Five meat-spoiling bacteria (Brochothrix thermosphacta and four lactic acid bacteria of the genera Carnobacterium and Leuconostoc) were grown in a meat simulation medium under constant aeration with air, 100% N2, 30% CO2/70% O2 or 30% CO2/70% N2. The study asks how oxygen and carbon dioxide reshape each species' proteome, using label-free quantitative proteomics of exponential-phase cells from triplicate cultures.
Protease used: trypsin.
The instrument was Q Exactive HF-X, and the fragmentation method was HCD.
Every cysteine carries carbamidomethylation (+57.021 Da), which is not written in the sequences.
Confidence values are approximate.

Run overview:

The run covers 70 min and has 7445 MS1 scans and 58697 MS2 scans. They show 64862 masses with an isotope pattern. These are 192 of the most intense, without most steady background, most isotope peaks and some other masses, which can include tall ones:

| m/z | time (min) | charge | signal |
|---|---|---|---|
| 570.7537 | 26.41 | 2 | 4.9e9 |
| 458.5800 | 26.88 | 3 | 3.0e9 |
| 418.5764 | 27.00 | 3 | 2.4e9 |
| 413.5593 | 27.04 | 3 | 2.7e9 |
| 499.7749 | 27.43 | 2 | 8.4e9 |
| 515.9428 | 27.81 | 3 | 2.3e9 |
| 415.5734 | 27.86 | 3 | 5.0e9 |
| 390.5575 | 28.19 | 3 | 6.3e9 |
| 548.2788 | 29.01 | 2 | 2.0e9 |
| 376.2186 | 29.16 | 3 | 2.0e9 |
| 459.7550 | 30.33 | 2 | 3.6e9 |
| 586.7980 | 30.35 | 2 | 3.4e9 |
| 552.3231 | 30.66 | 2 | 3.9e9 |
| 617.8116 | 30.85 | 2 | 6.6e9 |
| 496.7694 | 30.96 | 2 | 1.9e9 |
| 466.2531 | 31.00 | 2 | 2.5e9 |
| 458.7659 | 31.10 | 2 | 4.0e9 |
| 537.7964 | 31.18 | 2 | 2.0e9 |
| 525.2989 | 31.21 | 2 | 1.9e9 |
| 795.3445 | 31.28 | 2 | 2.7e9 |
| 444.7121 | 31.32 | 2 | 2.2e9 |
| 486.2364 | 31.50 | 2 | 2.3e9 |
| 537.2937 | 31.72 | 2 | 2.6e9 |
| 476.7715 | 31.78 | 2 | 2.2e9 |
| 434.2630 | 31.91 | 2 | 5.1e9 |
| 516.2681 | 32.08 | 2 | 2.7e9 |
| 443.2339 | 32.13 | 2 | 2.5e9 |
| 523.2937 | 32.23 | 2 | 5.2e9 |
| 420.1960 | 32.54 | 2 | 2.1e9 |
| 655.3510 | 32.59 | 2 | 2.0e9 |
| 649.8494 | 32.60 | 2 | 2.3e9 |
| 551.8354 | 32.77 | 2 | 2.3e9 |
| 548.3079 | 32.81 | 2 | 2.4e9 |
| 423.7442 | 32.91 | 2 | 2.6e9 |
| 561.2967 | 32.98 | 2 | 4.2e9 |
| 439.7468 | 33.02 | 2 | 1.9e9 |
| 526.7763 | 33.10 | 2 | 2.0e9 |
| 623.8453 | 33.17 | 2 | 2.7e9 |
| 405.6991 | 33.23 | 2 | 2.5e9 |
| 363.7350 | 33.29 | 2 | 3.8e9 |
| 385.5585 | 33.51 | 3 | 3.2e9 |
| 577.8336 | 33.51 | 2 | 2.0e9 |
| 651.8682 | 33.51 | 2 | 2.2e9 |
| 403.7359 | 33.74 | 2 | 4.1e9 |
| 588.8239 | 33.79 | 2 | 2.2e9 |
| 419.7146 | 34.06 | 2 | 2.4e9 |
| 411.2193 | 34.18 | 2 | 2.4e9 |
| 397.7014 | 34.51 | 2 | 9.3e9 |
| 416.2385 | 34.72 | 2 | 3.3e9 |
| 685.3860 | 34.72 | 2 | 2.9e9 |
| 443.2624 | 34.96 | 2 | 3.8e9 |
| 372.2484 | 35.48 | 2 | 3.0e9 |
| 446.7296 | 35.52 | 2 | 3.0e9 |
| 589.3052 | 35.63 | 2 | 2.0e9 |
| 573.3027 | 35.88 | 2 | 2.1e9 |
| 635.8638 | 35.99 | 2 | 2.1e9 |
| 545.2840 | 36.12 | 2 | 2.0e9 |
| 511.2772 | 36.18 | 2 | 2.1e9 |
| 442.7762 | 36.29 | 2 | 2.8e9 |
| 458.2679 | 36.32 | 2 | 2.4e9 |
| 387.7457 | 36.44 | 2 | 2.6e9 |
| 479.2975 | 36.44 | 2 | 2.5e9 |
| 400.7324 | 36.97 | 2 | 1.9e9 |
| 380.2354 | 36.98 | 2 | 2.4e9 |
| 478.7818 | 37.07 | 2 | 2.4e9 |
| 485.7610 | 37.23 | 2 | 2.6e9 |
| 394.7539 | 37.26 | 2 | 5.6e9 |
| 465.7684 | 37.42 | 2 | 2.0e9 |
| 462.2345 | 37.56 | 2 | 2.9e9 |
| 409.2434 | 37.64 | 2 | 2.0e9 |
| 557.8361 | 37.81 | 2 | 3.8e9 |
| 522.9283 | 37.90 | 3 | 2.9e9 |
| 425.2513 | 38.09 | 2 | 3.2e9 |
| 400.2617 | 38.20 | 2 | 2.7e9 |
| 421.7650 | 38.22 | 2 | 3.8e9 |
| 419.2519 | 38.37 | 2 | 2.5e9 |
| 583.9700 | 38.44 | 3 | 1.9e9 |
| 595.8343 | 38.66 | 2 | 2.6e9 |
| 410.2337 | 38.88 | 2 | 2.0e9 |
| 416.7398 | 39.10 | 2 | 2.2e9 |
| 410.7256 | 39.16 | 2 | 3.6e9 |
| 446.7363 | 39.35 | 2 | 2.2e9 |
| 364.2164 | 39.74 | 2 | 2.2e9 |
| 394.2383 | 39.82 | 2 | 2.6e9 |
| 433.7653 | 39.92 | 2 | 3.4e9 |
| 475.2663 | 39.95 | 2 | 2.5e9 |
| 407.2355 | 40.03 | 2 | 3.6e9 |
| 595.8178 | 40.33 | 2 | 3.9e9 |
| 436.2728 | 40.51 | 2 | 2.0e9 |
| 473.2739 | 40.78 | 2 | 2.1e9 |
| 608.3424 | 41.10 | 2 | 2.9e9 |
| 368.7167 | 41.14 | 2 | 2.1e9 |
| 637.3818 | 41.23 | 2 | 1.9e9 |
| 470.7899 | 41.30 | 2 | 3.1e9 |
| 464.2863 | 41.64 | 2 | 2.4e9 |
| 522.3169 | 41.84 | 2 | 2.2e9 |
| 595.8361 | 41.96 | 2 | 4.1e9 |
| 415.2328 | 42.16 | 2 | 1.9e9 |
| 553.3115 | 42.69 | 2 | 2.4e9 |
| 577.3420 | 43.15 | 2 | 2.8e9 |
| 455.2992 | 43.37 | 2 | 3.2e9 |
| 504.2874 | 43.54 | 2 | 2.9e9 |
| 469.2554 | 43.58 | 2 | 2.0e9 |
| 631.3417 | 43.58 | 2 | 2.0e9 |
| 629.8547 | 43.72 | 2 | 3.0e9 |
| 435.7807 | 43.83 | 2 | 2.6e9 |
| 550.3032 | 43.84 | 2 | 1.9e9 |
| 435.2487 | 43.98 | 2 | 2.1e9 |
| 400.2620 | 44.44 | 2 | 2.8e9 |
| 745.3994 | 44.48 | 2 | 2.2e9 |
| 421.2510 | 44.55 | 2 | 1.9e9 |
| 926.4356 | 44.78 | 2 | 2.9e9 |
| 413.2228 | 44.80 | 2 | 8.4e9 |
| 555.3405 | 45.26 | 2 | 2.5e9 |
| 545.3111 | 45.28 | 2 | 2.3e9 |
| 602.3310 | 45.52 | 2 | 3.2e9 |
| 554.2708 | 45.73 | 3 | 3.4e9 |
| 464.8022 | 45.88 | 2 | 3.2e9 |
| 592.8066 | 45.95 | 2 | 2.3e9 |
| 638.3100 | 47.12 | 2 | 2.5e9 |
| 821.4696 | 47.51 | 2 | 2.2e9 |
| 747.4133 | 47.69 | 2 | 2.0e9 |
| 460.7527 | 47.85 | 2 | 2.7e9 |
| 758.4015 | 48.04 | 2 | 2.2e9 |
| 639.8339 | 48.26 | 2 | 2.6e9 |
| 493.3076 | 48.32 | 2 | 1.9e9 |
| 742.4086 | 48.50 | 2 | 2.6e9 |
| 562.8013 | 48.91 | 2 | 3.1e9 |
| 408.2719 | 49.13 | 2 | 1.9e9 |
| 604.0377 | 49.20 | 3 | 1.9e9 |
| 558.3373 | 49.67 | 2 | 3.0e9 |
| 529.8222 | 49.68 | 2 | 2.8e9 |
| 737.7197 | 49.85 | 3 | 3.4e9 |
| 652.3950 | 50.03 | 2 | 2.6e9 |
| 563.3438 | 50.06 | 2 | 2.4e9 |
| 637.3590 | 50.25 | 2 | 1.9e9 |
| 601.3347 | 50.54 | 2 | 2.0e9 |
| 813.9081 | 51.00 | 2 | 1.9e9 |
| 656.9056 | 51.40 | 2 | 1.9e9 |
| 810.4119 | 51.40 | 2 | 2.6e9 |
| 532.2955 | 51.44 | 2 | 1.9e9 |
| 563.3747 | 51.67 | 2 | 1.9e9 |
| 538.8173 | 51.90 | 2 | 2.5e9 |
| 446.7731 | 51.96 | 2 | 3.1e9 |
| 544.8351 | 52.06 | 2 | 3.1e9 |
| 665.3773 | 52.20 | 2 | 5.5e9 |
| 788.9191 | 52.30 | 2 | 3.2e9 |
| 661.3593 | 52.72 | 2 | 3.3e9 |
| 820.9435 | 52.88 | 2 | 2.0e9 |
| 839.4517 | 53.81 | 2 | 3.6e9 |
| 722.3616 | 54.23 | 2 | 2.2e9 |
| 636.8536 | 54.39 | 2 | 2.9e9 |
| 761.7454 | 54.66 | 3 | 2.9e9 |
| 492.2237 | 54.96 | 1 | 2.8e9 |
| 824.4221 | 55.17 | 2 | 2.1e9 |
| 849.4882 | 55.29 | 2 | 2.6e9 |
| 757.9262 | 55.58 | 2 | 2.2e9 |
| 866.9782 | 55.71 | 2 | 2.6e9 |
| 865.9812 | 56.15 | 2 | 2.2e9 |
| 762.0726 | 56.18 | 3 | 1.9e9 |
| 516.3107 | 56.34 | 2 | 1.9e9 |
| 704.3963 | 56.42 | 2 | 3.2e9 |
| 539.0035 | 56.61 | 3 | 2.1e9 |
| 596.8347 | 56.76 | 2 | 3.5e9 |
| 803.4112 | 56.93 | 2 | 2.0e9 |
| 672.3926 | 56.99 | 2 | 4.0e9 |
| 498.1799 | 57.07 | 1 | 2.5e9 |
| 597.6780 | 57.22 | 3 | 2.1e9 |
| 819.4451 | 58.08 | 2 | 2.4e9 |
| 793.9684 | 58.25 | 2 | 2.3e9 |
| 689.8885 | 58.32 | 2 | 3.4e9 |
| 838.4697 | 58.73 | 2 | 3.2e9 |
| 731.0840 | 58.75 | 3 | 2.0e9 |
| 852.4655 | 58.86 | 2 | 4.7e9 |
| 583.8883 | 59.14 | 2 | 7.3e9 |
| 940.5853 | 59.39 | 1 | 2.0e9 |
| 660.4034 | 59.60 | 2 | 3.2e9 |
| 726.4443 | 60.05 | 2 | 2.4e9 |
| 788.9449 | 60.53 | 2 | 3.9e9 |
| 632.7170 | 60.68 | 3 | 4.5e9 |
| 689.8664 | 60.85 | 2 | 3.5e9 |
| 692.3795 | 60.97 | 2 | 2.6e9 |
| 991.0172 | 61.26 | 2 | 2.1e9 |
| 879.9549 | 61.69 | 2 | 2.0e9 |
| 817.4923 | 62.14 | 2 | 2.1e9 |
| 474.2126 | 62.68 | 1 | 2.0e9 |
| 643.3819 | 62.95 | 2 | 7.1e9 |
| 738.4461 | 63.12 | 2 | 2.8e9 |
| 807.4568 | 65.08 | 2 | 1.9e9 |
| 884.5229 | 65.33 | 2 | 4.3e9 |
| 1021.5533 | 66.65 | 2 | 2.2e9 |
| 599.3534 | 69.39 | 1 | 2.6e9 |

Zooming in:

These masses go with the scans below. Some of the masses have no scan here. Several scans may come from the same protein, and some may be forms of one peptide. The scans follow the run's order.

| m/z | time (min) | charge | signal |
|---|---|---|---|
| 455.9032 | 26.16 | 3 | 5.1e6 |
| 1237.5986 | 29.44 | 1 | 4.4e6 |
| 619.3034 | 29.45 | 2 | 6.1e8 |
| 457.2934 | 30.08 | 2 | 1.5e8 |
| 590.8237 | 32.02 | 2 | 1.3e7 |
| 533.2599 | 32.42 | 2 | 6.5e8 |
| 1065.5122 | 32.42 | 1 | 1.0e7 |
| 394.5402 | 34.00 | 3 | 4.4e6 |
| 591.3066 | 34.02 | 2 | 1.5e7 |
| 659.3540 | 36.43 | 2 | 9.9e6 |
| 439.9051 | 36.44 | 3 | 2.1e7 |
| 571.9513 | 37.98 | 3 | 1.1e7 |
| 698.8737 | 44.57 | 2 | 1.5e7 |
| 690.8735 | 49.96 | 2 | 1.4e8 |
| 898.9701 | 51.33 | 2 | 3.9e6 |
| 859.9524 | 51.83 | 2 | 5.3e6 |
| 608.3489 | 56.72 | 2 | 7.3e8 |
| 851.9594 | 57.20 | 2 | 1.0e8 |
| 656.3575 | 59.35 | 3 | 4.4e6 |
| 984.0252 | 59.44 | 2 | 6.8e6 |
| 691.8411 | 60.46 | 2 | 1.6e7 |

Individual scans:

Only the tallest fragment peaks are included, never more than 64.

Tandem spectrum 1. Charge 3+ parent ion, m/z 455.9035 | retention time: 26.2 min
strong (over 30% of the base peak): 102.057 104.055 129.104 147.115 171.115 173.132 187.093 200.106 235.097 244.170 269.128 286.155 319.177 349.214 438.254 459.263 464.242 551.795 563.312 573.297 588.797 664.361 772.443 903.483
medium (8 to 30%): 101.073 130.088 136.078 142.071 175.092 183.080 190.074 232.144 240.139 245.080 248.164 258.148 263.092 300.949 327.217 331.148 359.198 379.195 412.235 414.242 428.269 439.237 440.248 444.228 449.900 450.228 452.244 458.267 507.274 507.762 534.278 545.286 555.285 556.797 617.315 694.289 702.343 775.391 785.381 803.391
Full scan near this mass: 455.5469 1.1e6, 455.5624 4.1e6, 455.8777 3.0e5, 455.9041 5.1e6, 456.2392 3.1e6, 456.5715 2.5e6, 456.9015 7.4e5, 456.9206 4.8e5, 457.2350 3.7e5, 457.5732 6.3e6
Proposed sequence: KETVDETVDTTK - 0.99
Peaks accounted for: 102.057 Imm-E | 129.104 y1-H2O | 130.088 y1-NH3 | 147.115 y1 | 240.139 b2-H2O | 248.164 y2 | 258.148 b2 | 349.214 y3 | 359.198 b3 | 449.900 prec-H2O^3+ | 450.228 prec-NH3^3+ | 458.267 b4 | 464.242 y4 | 555.285 b5-H2O | 563.312 y5 | 573.297 b5 | 664.361 y6 | 702.343 b6 | 775.391 y7-H2O | 785.381 b7-H2O | 803.391 b7

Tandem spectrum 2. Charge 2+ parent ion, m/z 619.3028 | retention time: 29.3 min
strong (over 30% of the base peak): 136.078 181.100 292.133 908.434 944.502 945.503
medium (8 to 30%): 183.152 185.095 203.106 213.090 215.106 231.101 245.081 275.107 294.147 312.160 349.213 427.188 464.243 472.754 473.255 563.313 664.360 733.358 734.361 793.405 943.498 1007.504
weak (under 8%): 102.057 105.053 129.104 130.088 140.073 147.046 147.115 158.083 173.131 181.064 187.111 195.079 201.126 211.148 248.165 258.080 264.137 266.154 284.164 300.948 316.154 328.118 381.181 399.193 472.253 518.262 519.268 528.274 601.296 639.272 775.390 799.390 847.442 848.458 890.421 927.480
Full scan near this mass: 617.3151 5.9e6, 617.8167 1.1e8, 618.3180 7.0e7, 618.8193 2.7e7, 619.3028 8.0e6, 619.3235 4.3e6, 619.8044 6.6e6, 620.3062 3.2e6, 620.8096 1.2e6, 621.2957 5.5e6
Against scan 1, this peptide measures about 128.10 Da lighter. The peaks in common include scan 1's y1, y2, y3, y4, y5 and y6. Shifted by that mass: that scan's b3 to 231.101 (b2 here).
Proposed sequence: ETVDETVDTTK - 0.99
Peaks accounted for: 102.057 a1 | 129.104 y1-H2O | 130.088 y1-NH3 | 147.115 y1 | 203.106 a2 | 213.090 b2-H2O | 231.101 b2 | 248.165 y2 | 312.160 b3-H2O | 316.154 TVD internal | 349.213 y3 | 427.188 b4-H2O | 464.243 y4 | 563.313 y5 | 664.360 y6 | 775.390 y7-H2O | 793.405 y7 | 890.421 y8-H2O | 908.434 y8 | 1007.504 y9

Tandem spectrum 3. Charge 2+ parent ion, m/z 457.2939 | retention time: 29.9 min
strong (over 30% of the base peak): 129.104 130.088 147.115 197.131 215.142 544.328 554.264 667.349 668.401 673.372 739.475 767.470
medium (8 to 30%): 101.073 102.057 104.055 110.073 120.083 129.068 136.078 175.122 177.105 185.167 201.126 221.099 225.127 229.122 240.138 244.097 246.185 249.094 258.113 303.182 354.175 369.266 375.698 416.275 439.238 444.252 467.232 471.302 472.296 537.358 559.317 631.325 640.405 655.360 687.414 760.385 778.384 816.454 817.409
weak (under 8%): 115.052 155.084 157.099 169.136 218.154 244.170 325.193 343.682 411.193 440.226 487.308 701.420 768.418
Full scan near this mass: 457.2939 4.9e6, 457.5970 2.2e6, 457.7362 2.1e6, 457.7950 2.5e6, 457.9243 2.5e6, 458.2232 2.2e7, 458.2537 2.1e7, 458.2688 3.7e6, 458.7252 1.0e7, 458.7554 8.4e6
Proposed sequence: VIRPAMVK - 0.99
Peaks accounted for: 104.055 Imm-M | 129.104 y1-H2O | 130.088 y1-NH3 | 147.115 y1 | 185.167 a2 | 246.185 y2 | 369.266 b3 | 537.358 b5 | 640.405 a6 | 668.401 b6 | 701.420 y6 | 739.475 a7 | 767.470 b7

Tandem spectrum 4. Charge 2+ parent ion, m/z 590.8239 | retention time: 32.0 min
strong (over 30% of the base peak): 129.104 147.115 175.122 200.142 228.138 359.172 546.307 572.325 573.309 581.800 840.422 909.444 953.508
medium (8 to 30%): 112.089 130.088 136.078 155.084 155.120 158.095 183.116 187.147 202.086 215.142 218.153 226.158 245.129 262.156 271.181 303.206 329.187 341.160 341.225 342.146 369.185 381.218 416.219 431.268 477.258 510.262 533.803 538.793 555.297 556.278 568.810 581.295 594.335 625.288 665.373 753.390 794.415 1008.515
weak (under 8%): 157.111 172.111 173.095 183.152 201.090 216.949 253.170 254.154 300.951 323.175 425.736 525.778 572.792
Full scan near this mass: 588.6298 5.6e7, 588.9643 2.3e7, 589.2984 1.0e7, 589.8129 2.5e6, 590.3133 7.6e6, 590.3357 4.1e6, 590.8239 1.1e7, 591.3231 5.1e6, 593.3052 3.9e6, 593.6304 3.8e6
Proposed sequence: NLLSKDEYAK - 0.99
Peaks accounted for: 129.104 y1-H2O | 130.088 y1-NH3 | 136.078 Imm-Y | 147.115 y1 | 200.142 a2 | 218.153 y2 | 228.138 b2 | 341.225 b3 | 381.218 y3 | 477.258 y8^2+ | 510.262 y4 | 533.803 y9^2+ | 625.288 y5 | 753.390 y6 | 840.422 y7 | 953.508 y8

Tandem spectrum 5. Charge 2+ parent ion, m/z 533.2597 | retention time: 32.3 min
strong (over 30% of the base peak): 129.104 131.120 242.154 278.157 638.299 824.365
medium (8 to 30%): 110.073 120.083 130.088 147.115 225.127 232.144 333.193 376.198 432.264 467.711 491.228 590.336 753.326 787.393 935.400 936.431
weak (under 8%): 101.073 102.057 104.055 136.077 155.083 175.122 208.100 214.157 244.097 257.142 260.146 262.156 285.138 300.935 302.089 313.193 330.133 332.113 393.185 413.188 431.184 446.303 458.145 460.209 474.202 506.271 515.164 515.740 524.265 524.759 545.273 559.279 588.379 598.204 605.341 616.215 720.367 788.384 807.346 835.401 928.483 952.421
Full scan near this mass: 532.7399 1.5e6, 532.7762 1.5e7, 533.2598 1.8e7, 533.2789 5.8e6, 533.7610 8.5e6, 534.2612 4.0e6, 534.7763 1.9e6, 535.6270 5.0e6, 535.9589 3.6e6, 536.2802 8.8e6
Proposed sequence: LQADFDNSR - 0.99
Peaks accounted for: 101.073 Imm-Q | 120.083 Imm-F | 175.122 y1 | 214.157 a2 | 225.127 b2-NH3 | 242.154 b2 | 262.156 y2 | 313.193 b3 | 376.198 y3 | 467.711 y8-H2O^2+ | 474.202 y4-NH3 | 491.228 y4 | 638.299 y5 | 753.326 y6 | 807.346 y7-NH3 | 824.365 y7 | 935.400 y8-NH3 | 952.421 y8

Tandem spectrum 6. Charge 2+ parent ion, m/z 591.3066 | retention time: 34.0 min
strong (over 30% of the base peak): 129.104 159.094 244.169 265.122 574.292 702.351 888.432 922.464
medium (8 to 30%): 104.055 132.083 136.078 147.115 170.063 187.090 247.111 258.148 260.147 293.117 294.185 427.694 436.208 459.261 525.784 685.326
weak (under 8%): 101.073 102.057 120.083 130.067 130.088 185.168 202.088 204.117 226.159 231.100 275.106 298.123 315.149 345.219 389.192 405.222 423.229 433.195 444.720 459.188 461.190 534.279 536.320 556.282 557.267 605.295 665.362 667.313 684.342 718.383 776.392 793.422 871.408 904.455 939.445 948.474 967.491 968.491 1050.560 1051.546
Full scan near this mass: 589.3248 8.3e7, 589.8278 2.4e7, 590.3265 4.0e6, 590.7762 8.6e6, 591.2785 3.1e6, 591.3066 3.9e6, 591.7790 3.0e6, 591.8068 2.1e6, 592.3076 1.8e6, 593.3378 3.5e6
Proposed sequence: MKEQEIEFK - 0.99
Peaks accounted for: 101.073 Imm-Q | 102.057 Imm-E | 104.055 Imm-M | 120.083 Imm-F | 129.104 y1-H2O | 130.088 y1-NH3 | 147.115 y1 | 260.147 b2 | 294.185 y2 | 389.192 b3 | 405.222 y3-H2O | 423.229 y3 | 436.208 b7-NH3^2+ | 444.720 b7^2+ | 525.784 y8^2+ | 536.320 y4 | 665.362 y5 | 776.392 y6-NH3 | 793.422 y6 | 888.432 b7 | 904.455 y7-H2O | 922.464 y7 | 1050.560 y8
Probable co-eluting peptide: EYWQDNTPK [z=2] - 244.169 y2 | 293.117 b2 | 345.219 y3 | 459.261 y4 | 574.292 y5 | 702.351 y6

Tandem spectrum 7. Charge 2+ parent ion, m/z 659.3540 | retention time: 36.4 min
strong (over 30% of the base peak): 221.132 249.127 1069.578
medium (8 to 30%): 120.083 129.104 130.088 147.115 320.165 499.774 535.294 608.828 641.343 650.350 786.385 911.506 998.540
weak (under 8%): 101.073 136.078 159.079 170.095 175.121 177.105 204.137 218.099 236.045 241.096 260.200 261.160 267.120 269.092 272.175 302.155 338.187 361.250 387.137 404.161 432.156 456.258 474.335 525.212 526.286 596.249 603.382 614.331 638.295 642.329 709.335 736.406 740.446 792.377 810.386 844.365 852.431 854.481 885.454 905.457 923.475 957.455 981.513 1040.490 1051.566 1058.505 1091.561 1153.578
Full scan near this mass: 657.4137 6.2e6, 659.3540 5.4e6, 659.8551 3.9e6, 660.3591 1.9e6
Proposed sequence: TFASGNHELTLK - 0.99
Peaks accounted for: 120.083 Imm-F | 129.104 y1-H2O | 130.088 y1-NH3 | 147.115 y1 | 159.079 AS internal | 221.132 a2 | 249.127 b2 | 260.200 y2 | 302.155 b3-H2O | 320.165 b3 | 361.250 y3 | 456.258 y8^2+ | 474.335 y4 | 499.774 y9^2+ | 526.286 y10-H2O^2+ | 535.294 y10^2+ | 603.382 y5 | 608.828 y11^2+ | 650.350 prec-H2O^2+ | 740.446 y6 | 844.365 b8 | 854.481 y7 | 911.506 y8 | 957.455 b9 | 981.513 y9-NH3 | 998.540 y9 | 1040.490 b10-H2O | 1051.566 y10-H2O | 1058.505 b10 | 1069.578 y10 | 1153.578 b11-H2O

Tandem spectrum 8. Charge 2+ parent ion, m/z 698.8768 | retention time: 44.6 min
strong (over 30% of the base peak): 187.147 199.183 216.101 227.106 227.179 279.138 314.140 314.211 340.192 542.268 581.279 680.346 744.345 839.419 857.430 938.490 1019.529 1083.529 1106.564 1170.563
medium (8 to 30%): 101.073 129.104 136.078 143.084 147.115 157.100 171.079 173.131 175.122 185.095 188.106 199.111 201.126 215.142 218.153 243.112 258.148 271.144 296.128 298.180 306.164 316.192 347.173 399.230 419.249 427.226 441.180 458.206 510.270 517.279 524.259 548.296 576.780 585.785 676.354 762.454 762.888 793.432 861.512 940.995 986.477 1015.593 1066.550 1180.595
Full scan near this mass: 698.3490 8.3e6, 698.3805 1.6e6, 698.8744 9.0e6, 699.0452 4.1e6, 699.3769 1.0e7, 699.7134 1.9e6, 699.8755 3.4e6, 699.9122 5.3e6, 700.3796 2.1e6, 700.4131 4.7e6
Proposed sequence: LLSPELYGTM[+15.9949]TR - 0.90
Peaks accounted for: 136.078 Imm-Y | 157.100 SP-CO internal | 173.131 LS-CO internal | 175.122 y1 | 185.095 SP internal | 199.111 PE-CO internal | 199.183 a2 | 201.126 LS internal | 227.106 PE internal | 227.179 b2 | 296.128 SPE-H2O internal | 298.180 LSP internal | 314.140 SPE internal | 314.211 b3 | 340.192 PEL internal | 427.226 LSPE internal | 510.270 y9-CH4SO^2+ | 517.279 y5-CH4SO | 524.259 y4 | 542.268 y9^2+ | 576.780 y10-H2O^2+ | 581.279 y5 | 585.785 y10^2+ | 680.346 y6-CH4SO | 744.345 y6 | 793.432 y7-CH4SO | 839.419 y7-H2O | 857.430 y7 | 986.477 y8 | 1019.529 y9-CH4SO | 1083.529 y9 | 1106.564 y10-CH4SO | 1170.563 y10
Probable co-eluting peptide: NTNQVYQEIMR [z=2] - 216.101 b2 | 306.164 y2 | 419.249 y3 | 458.206 b4 | 548.296 y4 | 676.354 y5 | 938.490 y7 | 1066.550 y8 | 1180.595 y9

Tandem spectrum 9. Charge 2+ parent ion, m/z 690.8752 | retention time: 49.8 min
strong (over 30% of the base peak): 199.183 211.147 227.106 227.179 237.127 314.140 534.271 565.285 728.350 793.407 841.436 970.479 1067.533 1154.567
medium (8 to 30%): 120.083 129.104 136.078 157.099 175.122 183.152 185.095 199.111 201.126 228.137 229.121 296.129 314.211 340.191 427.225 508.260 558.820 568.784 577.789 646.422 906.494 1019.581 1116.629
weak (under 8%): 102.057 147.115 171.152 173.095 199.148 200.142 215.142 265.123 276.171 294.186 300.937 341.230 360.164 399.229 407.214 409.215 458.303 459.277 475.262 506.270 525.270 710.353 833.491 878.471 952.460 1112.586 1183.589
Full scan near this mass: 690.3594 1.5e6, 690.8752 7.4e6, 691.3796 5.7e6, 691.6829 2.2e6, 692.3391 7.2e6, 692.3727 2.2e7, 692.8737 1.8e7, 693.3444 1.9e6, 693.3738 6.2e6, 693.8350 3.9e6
Against scan 8, this peptide measures about 16.00 Da lighter. Recurring here: scan 8's b2, b3 and y1. Shifted by that mass: that scan's y4 to 508.260, y5 to 565.285, y6 to 728.350, y7 to 841.436, y8 to 970.479.
Proposed sequence: LLSPELYGTMTR - 0.99
Peaks accounted for: 102.057 Imm-E | 136.078 Imm-Y | 157.099 SP-CO internal | 175.122 y1 | 185.095 SP internal | 199.111 PE-CO internal | 199.183 a2 | 201.126 LS internal | 227.106 PE internal | 227.179 b2 | 276.171 y2 | 296.129 SPE-H2O internal | 314.140 SPE internal | 314.211 b3 | 340.191 PEL internal | 407.214 y3 | 427.225 LSPE internal | 508.260 y4 | 525.270 y9-H2O^2+ | 534.271 y9^2+ | 565.285 y5 | 568.784 y10-H2O^2+ | 577.789 y10^2+ | 728.350 y6 | 841.436 y7 | 952.460 y8-H2O | 970.479 y8 | 1067.533 y9 | 1154.567 y10

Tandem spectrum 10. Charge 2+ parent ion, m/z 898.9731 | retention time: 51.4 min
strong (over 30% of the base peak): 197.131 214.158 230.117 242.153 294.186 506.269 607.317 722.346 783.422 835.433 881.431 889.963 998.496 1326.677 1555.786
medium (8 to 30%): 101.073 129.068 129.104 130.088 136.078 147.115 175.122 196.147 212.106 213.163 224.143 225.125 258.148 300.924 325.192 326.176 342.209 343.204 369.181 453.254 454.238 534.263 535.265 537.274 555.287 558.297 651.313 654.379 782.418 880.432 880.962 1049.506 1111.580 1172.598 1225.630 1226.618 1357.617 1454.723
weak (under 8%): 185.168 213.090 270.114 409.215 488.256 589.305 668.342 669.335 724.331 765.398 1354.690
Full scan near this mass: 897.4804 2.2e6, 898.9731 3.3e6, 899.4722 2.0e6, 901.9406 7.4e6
Proposed sequence: QITQTNIYLDTPDFK - 0.99
Peaks accounted for: 101.073 a1 | 129.104 y1-H2O | 130.088 y1-NH3 | 136.078 Imm-Y | 147.115 y1 | 212.106 TQ-H2O internal | 213.090 PD internal | 214.158 a2 | 224.143 b2-H2O | 225.125 b2-NH3 | 230.117 TQ internal | 242.153 b2 | 294.186 y2 | 325.192 b3-H2O | 326.176 b3-NH3 | 343.204 b3 | 409.215 y3 | 453.254 b4-H2O | 454.238 b4-NH3 | 488.256 y4-H2O | 506.269 y4 | 555.287 b5-NH3 | 589.305 y5-H2O | 607.317 y5 | 668.342 b6-H2O | 669.335 b6-NH3 | 722.346 y6 | 782.418 b7-NH3 | 835.433 y7 | 889.963 prec-H2O^2+ | 998.496 y8 | 1111.580 y9 | 1225.630 y10 | 1326.677 y11 | 1555.786 y13

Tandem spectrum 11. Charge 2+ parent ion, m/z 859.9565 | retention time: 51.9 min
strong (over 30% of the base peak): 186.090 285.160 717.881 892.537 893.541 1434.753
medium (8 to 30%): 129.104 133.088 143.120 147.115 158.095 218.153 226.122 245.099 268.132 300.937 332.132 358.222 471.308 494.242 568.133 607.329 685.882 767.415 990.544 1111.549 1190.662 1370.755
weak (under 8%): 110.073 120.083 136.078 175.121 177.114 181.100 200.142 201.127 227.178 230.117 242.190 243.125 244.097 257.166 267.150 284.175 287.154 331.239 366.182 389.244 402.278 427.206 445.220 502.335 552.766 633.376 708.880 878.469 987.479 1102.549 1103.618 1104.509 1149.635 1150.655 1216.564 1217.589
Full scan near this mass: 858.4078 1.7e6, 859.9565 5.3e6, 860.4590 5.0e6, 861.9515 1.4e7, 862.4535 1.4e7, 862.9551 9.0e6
Proposed sequence: NAVPM[+15.9949]SIMEQTVAIAK - 0.99
Peaks accounted for: 129.104 y1-H2O | 147.115 y1 | 158.095 a2 | 186.090 b2 | 200.142 y2-H2O | 201.127 y2-NH3 | 218.153 y2 | 230.117 QT internal | 245.099 PM[+15.9949] internal | 257.166 a3 | 267.150 b3-H2O | 268.132 b3-NH3 | 285.160 b3 | 331.239 y3 | 332.132 PM[+15.9949]S internal | 402.278 y4 | 445.220 PM[+15.9949]SI internal | 685.882 y13-CH4SO^2+ | 708.880 y13-H2O^2+ | 717.881 y13^2+ | 767.415 y14^2+ | 990.544 y9 | 1190.662 y11 | 1370.755 y13-CH4SO | 1434.753 y13
Probable co-eluting peptide: DLHQIPELGYEEFK [z=2] - 366.182 b3 | 494.242 b4 | 607.329 b5 | 1111.549 y9

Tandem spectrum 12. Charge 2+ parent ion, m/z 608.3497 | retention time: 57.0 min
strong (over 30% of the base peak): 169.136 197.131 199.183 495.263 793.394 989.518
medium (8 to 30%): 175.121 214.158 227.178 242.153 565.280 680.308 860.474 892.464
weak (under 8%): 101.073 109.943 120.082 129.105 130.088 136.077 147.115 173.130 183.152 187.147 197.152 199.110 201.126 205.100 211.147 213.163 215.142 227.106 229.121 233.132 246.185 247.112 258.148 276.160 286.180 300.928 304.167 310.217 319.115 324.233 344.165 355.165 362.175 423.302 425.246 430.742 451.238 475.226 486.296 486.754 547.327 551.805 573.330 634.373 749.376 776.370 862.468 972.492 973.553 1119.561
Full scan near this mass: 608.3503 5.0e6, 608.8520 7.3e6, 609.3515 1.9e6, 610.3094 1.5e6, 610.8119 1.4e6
Proposed sequence: LLPVLDNFER - 0.99
Peaks accounted for: 120.082 Imm-F | 169.136 PV-CO internal | 175.121 y1 | 183.152 LP-CO internal | 197.131 PV internal | 199.183 a2 | 201.126 LD-CO internal | 211.147 LP internal | 213.163 VL internal | 227.178 b2 | 229.121 LD internal | 304.167 y2 | 310.217 LPV internal | 324.233 b3 | 423.302 b4 | 425.246 PVLD internal | 451.238 y3 | 486.754 y8-NH3^2+ | 495.263 y8^2+ | 551.805 y9^2+ | 565.280 y4 | 680.308 y5 | 776.370 y6-NH3 | 793.394 y6 | 892.464 y7 | 972.492 y8-NH3 | 989.518 y8

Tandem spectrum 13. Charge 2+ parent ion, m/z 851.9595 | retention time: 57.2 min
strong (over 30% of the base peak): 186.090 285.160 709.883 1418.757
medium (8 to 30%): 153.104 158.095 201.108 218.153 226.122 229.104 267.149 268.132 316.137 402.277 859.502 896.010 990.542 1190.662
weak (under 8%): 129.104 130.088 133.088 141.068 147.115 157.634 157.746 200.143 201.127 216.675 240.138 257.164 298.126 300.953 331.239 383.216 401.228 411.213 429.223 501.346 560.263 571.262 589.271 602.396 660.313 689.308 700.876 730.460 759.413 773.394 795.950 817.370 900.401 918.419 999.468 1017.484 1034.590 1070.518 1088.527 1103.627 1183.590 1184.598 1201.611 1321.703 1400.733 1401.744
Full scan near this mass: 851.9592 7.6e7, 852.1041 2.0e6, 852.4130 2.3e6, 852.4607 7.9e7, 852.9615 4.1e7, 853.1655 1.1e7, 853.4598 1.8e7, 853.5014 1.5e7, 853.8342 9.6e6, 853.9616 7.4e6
Against scan 11, the neutral mass is about 15.99 Da lighter. Recurring here: scan 11's b2, b3, y1, y2, y3, y4, y9 and y11. Moved by the same mass, divided by the ion's charge: that scan's y13 to 1418.757, y13^2+ to 709.883, y14^2+ to 759.413.
Proposed sequence: NAVPMSIMEQTVAIAK - 0.99
Peaks accounted for: 129.104 y1-H2O | 130.088 y1-NH3 | 147.115 y1 | 158.095 a2 | 186.090 b2 | 200.143 y2-H2O | 201.108 PM-CO internal | 201.127 y2-NH3 | 218.153 y2 | 229.104 PM internal | 257.164 a3 | 267.149 b3-H2O | 268.132 b3-NH3 | 285.160 b3 | 298.126 PMS-H2O internal | 316.137 PMS internal | 331.239 y3 | 402.277 y4 | 429.223 PMSI internal | 501.346 y5 | 560.263 PMSIM internal | 602.396 y6 | 689.308 PMSIME internal | 700.876 y13-H2O^2+ | 709.883 y13^2+ | 730.460 y7 | 759.413 y14^2+ | 859.502 y8 | 990.542 y9 | 1103.627 y10 | 1190.662 y11 | 1321.703 y12 | 1401.744 y13-NH3 | 1418.757 y13

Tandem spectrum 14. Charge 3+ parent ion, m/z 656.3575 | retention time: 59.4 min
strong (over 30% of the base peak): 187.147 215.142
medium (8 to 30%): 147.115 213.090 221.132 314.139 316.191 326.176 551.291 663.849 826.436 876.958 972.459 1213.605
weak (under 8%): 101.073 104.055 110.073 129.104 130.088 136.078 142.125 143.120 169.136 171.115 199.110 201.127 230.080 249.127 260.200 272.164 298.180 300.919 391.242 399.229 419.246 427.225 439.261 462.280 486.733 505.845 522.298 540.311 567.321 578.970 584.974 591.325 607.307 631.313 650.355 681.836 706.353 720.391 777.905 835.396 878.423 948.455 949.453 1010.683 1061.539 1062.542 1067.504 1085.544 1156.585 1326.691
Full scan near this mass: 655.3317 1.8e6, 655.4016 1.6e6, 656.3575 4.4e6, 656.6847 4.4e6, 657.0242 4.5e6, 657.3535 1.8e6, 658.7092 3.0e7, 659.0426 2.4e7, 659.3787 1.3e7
Proposed sequence: TITPDILGALHEDEAMLK - 0.90
Peaks accounted for: 104.055 Imm-M | 110.073 Imm-H | 129.104 y1-H2O | 130.088 y1-NH3 | 143.120 LG-CO internal | 147.115 y1 | 171.115 LG internal | 187.147 a2 | 199.110 TP internal | 213.090 PD internal | 215.142 b2 | 260.200 y2 | 298.180 b3-H2O | 314.139 TPD internal | 316.191 b3 | 326.176 PDI internal | 391.242 y3 | 399.229 DILG internal | 427.225 ITPD internal | 439.261 PDIL internal | 462.280 y4 | 486.733 y8^2+ | 551.291 y15^3+ | 567.321 PDILGA internal | 584.974 y16^3+ | 591.325 y5 | 607.307 y11^2+ | 650.355 prec-H2O^3+ | 663.849 y12^2+ | 706.353 y6 | 720.391 y13^2+ | 777.905 y14^2+ | 826.436 y15^2+ | 835.396 y7 | 876.958 y16^2+ | 972.459 y8 | 1085.544 y9 | 1156.585 y10 | 1213.605 y11 | 1326.691 y12

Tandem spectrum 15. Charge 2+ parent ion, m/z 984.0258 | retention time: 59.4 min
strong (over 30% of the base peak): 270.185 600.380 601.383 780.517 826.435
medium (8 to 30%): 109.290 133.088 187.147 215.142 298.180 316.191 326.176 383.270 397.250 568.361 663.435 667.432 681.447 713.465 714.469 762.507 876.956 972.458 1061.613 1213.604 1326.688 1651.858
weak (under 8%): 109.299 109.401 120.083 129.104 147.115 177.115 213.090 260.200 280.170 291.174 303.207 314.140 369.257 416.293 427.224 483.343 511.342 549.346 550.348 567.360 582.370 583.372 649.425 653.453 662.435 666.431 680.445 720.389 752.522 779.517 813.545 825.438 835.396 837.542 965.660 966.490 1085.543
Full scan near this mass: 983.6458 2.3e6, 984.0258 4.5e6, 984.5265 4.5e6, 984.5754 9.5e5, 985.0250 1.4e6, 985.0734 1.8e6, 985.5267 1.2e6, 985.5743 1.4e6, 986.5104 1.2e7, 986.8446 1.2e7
The same neutral mass as scan 14, in a different charge state and at about the same time. The peaks in common include scan 14's y7, y8, y9, y11, y12, y13^2+, y15^2+ and y16^2+.
Proposed sequence: TITPDILGALHEDEAMLK - 0.99
Peaks accounted for: 129.104 y1-H2O | 147.115 y1 | 187.147 a2 | 215.142 b2 | 260.200 y2 | 298.180 b3-H2O | 314.140 TPD internal | 316.191 b3 | 326.176 PDI internal | 427.224 ITPD internal | 720.389 y13^2+ | 826.435 y15^2+ | 835.396 y7 | 876.956 y16^2+ | 972.458 y8 | 1085.543 y9 | 1213.604 y11 | 1326.688 y12 | 1651.858 y15

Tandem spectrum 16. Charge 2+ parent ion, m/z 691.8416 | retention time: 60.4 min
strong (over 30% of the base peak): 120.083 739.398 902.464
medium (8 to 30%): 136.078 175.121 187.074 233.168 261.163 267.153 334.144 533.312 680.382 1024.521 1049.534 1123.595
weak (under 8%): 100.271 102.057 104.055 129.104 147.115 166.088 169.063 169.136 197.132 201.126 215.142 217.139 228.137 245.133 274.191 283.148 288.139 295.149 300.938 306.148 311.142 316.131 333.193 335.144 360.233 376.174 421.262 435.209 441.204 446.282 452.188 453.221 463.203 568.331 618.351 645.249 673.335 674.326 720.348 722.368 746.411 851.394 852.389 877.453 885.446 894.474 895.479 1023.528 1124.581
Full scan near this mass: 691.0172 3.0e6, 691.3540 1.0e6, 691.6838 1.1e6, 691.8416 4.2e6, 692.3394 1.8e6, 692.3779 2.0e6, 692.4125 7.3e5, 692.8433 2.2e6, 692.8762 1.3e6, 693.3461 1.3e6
Proposed sequence: EGFFYGNFFVR - 0.99
Peaks accounted for: 102.057 a1 | 120.083 Imm-F | 136.078 Imm-Y | 169.063 b2-H2O | 175.121 y1 | 187.074 b2 | 267.153 FF-CO internal | 274.191 y2 | 283.148 FY-CO internal | 295.149 FF internal | 306.148 a3 | 311.142 FY internal | 316.131 b3-H2O | 334.144 b3 | 421.262 y3 | 463.203 b4-H2O | 568.331 y4 | 722.368 y6-NH3 | 739.398 y6 | 885.446 y7-NH3 | 902.464 y7 | 1049.534 y8
Probable co-eluting peptide: FIVFMQGCLLR [z=2] - 261.163 b2 | 360.233 b3 | 618.351 y5 | 746.411 y6 | 877.453 y7 | 1024.521 y8 | 1123.595 y9

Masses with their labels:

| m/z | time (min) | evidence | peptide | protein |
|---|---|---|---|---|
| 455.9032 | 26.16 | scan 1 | KETVDETVDTTK | grpE |
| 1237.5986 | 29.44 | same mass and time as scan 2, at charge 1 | ETVDETVDTTK | grpE |
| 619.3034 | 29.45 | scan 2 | ETVDETVDTTK | grpE |
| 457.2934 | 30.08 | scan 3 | VIRPAMVK | grpE |
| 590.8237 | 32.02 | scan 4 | NLLSKDEYAK | CYTH domain-containing protein (A0A291KED7) |
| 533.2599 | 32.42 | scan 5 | LQADFDNSR | grpE |
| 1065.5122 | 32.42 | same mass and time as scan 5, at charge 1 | LQADFDNSR | grpE |
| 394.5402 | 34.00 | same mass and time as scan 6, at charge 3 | MKEQEIEFK | CYTH domain-containing protein (A0A291KED7) |
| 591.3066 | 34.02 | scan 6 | MKEQEIEFK | CYTH domain-containing protein (A0A291KED7) |
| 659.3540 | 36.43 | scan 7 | TFASGNHELTLK | CYTH domain-containing protein (A0A291KED7) |
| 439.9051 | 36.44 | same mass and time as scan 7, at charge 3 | TFASGNHELTLK | CYTH domain-containing protein (A0A291KED7) |
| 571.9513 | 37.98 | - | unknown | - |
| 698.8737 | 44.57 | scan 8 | LLSPELYGTM[+15.9949]TR | Cof-type HAD-IIB family hydrolase (A0A1D2LPH8) |
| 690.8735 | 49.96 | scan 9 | LLSPELYGTMTR | Cof-type HAD-IIB family hydrolase (A0A1D2LPH8) |
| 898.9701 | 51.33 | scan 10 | QITQTNIYLDTPDFK | CYTH domain-containing protein (A0A291KED7) |
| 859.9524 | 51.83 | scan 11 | NAVPM[+15.9949]SIMEQTVAIAK | Cof-type HAD-IIB family hydrolase (A0A1D2LPH8) |
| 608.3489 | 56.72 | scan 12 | LLPVLDNFER | grpE |
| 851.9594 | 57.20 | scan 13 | NAVPMSIMEQTVAIAK | Cof-type HAD-IIB family hydrolase (A0A1D2LPH8) |
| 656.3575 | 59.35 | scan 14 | TITPDILGALHEDEAMLK | Cof-type HAD-IIB family hydrolase (A0A1D2LPH8) |
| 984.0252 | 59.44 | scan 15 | TITPDILGALHEDEAMLK | Cof-type HAD-IIB family hydrolase (A0A1D2LPH8) |
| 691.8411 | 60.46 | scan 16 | EGFFYGNFFVR | UPF0266 membrane protein BTBSAS_40053 (A0A2X0QL07) |

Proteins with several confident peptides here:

- Scans 1, 2, 3, 5 and 12: 5 peptides of Protein GrpE (grpE, A0A1D2LDY7). These scans cover residues 7-18, 61-69, 91-100 and 179-186 of its 189 residues.
- Scans 4, 6, 7 and 10: 4 peptides of CYTH domain-containing protein (CNY62_03085, A0A291KED7). These scans cover residues 1-19, 31-45 and 57-68 of its 193 residues.
- Scans 8, 9, 11, 13, 14 and 15: 3 peptides of Cof-type HAD-IIB family hydrolase (BTBSAS_90003, A0A1D2LPH8). These scans cover residues 86-101, 115-126 and 144-161 of its 277 residues.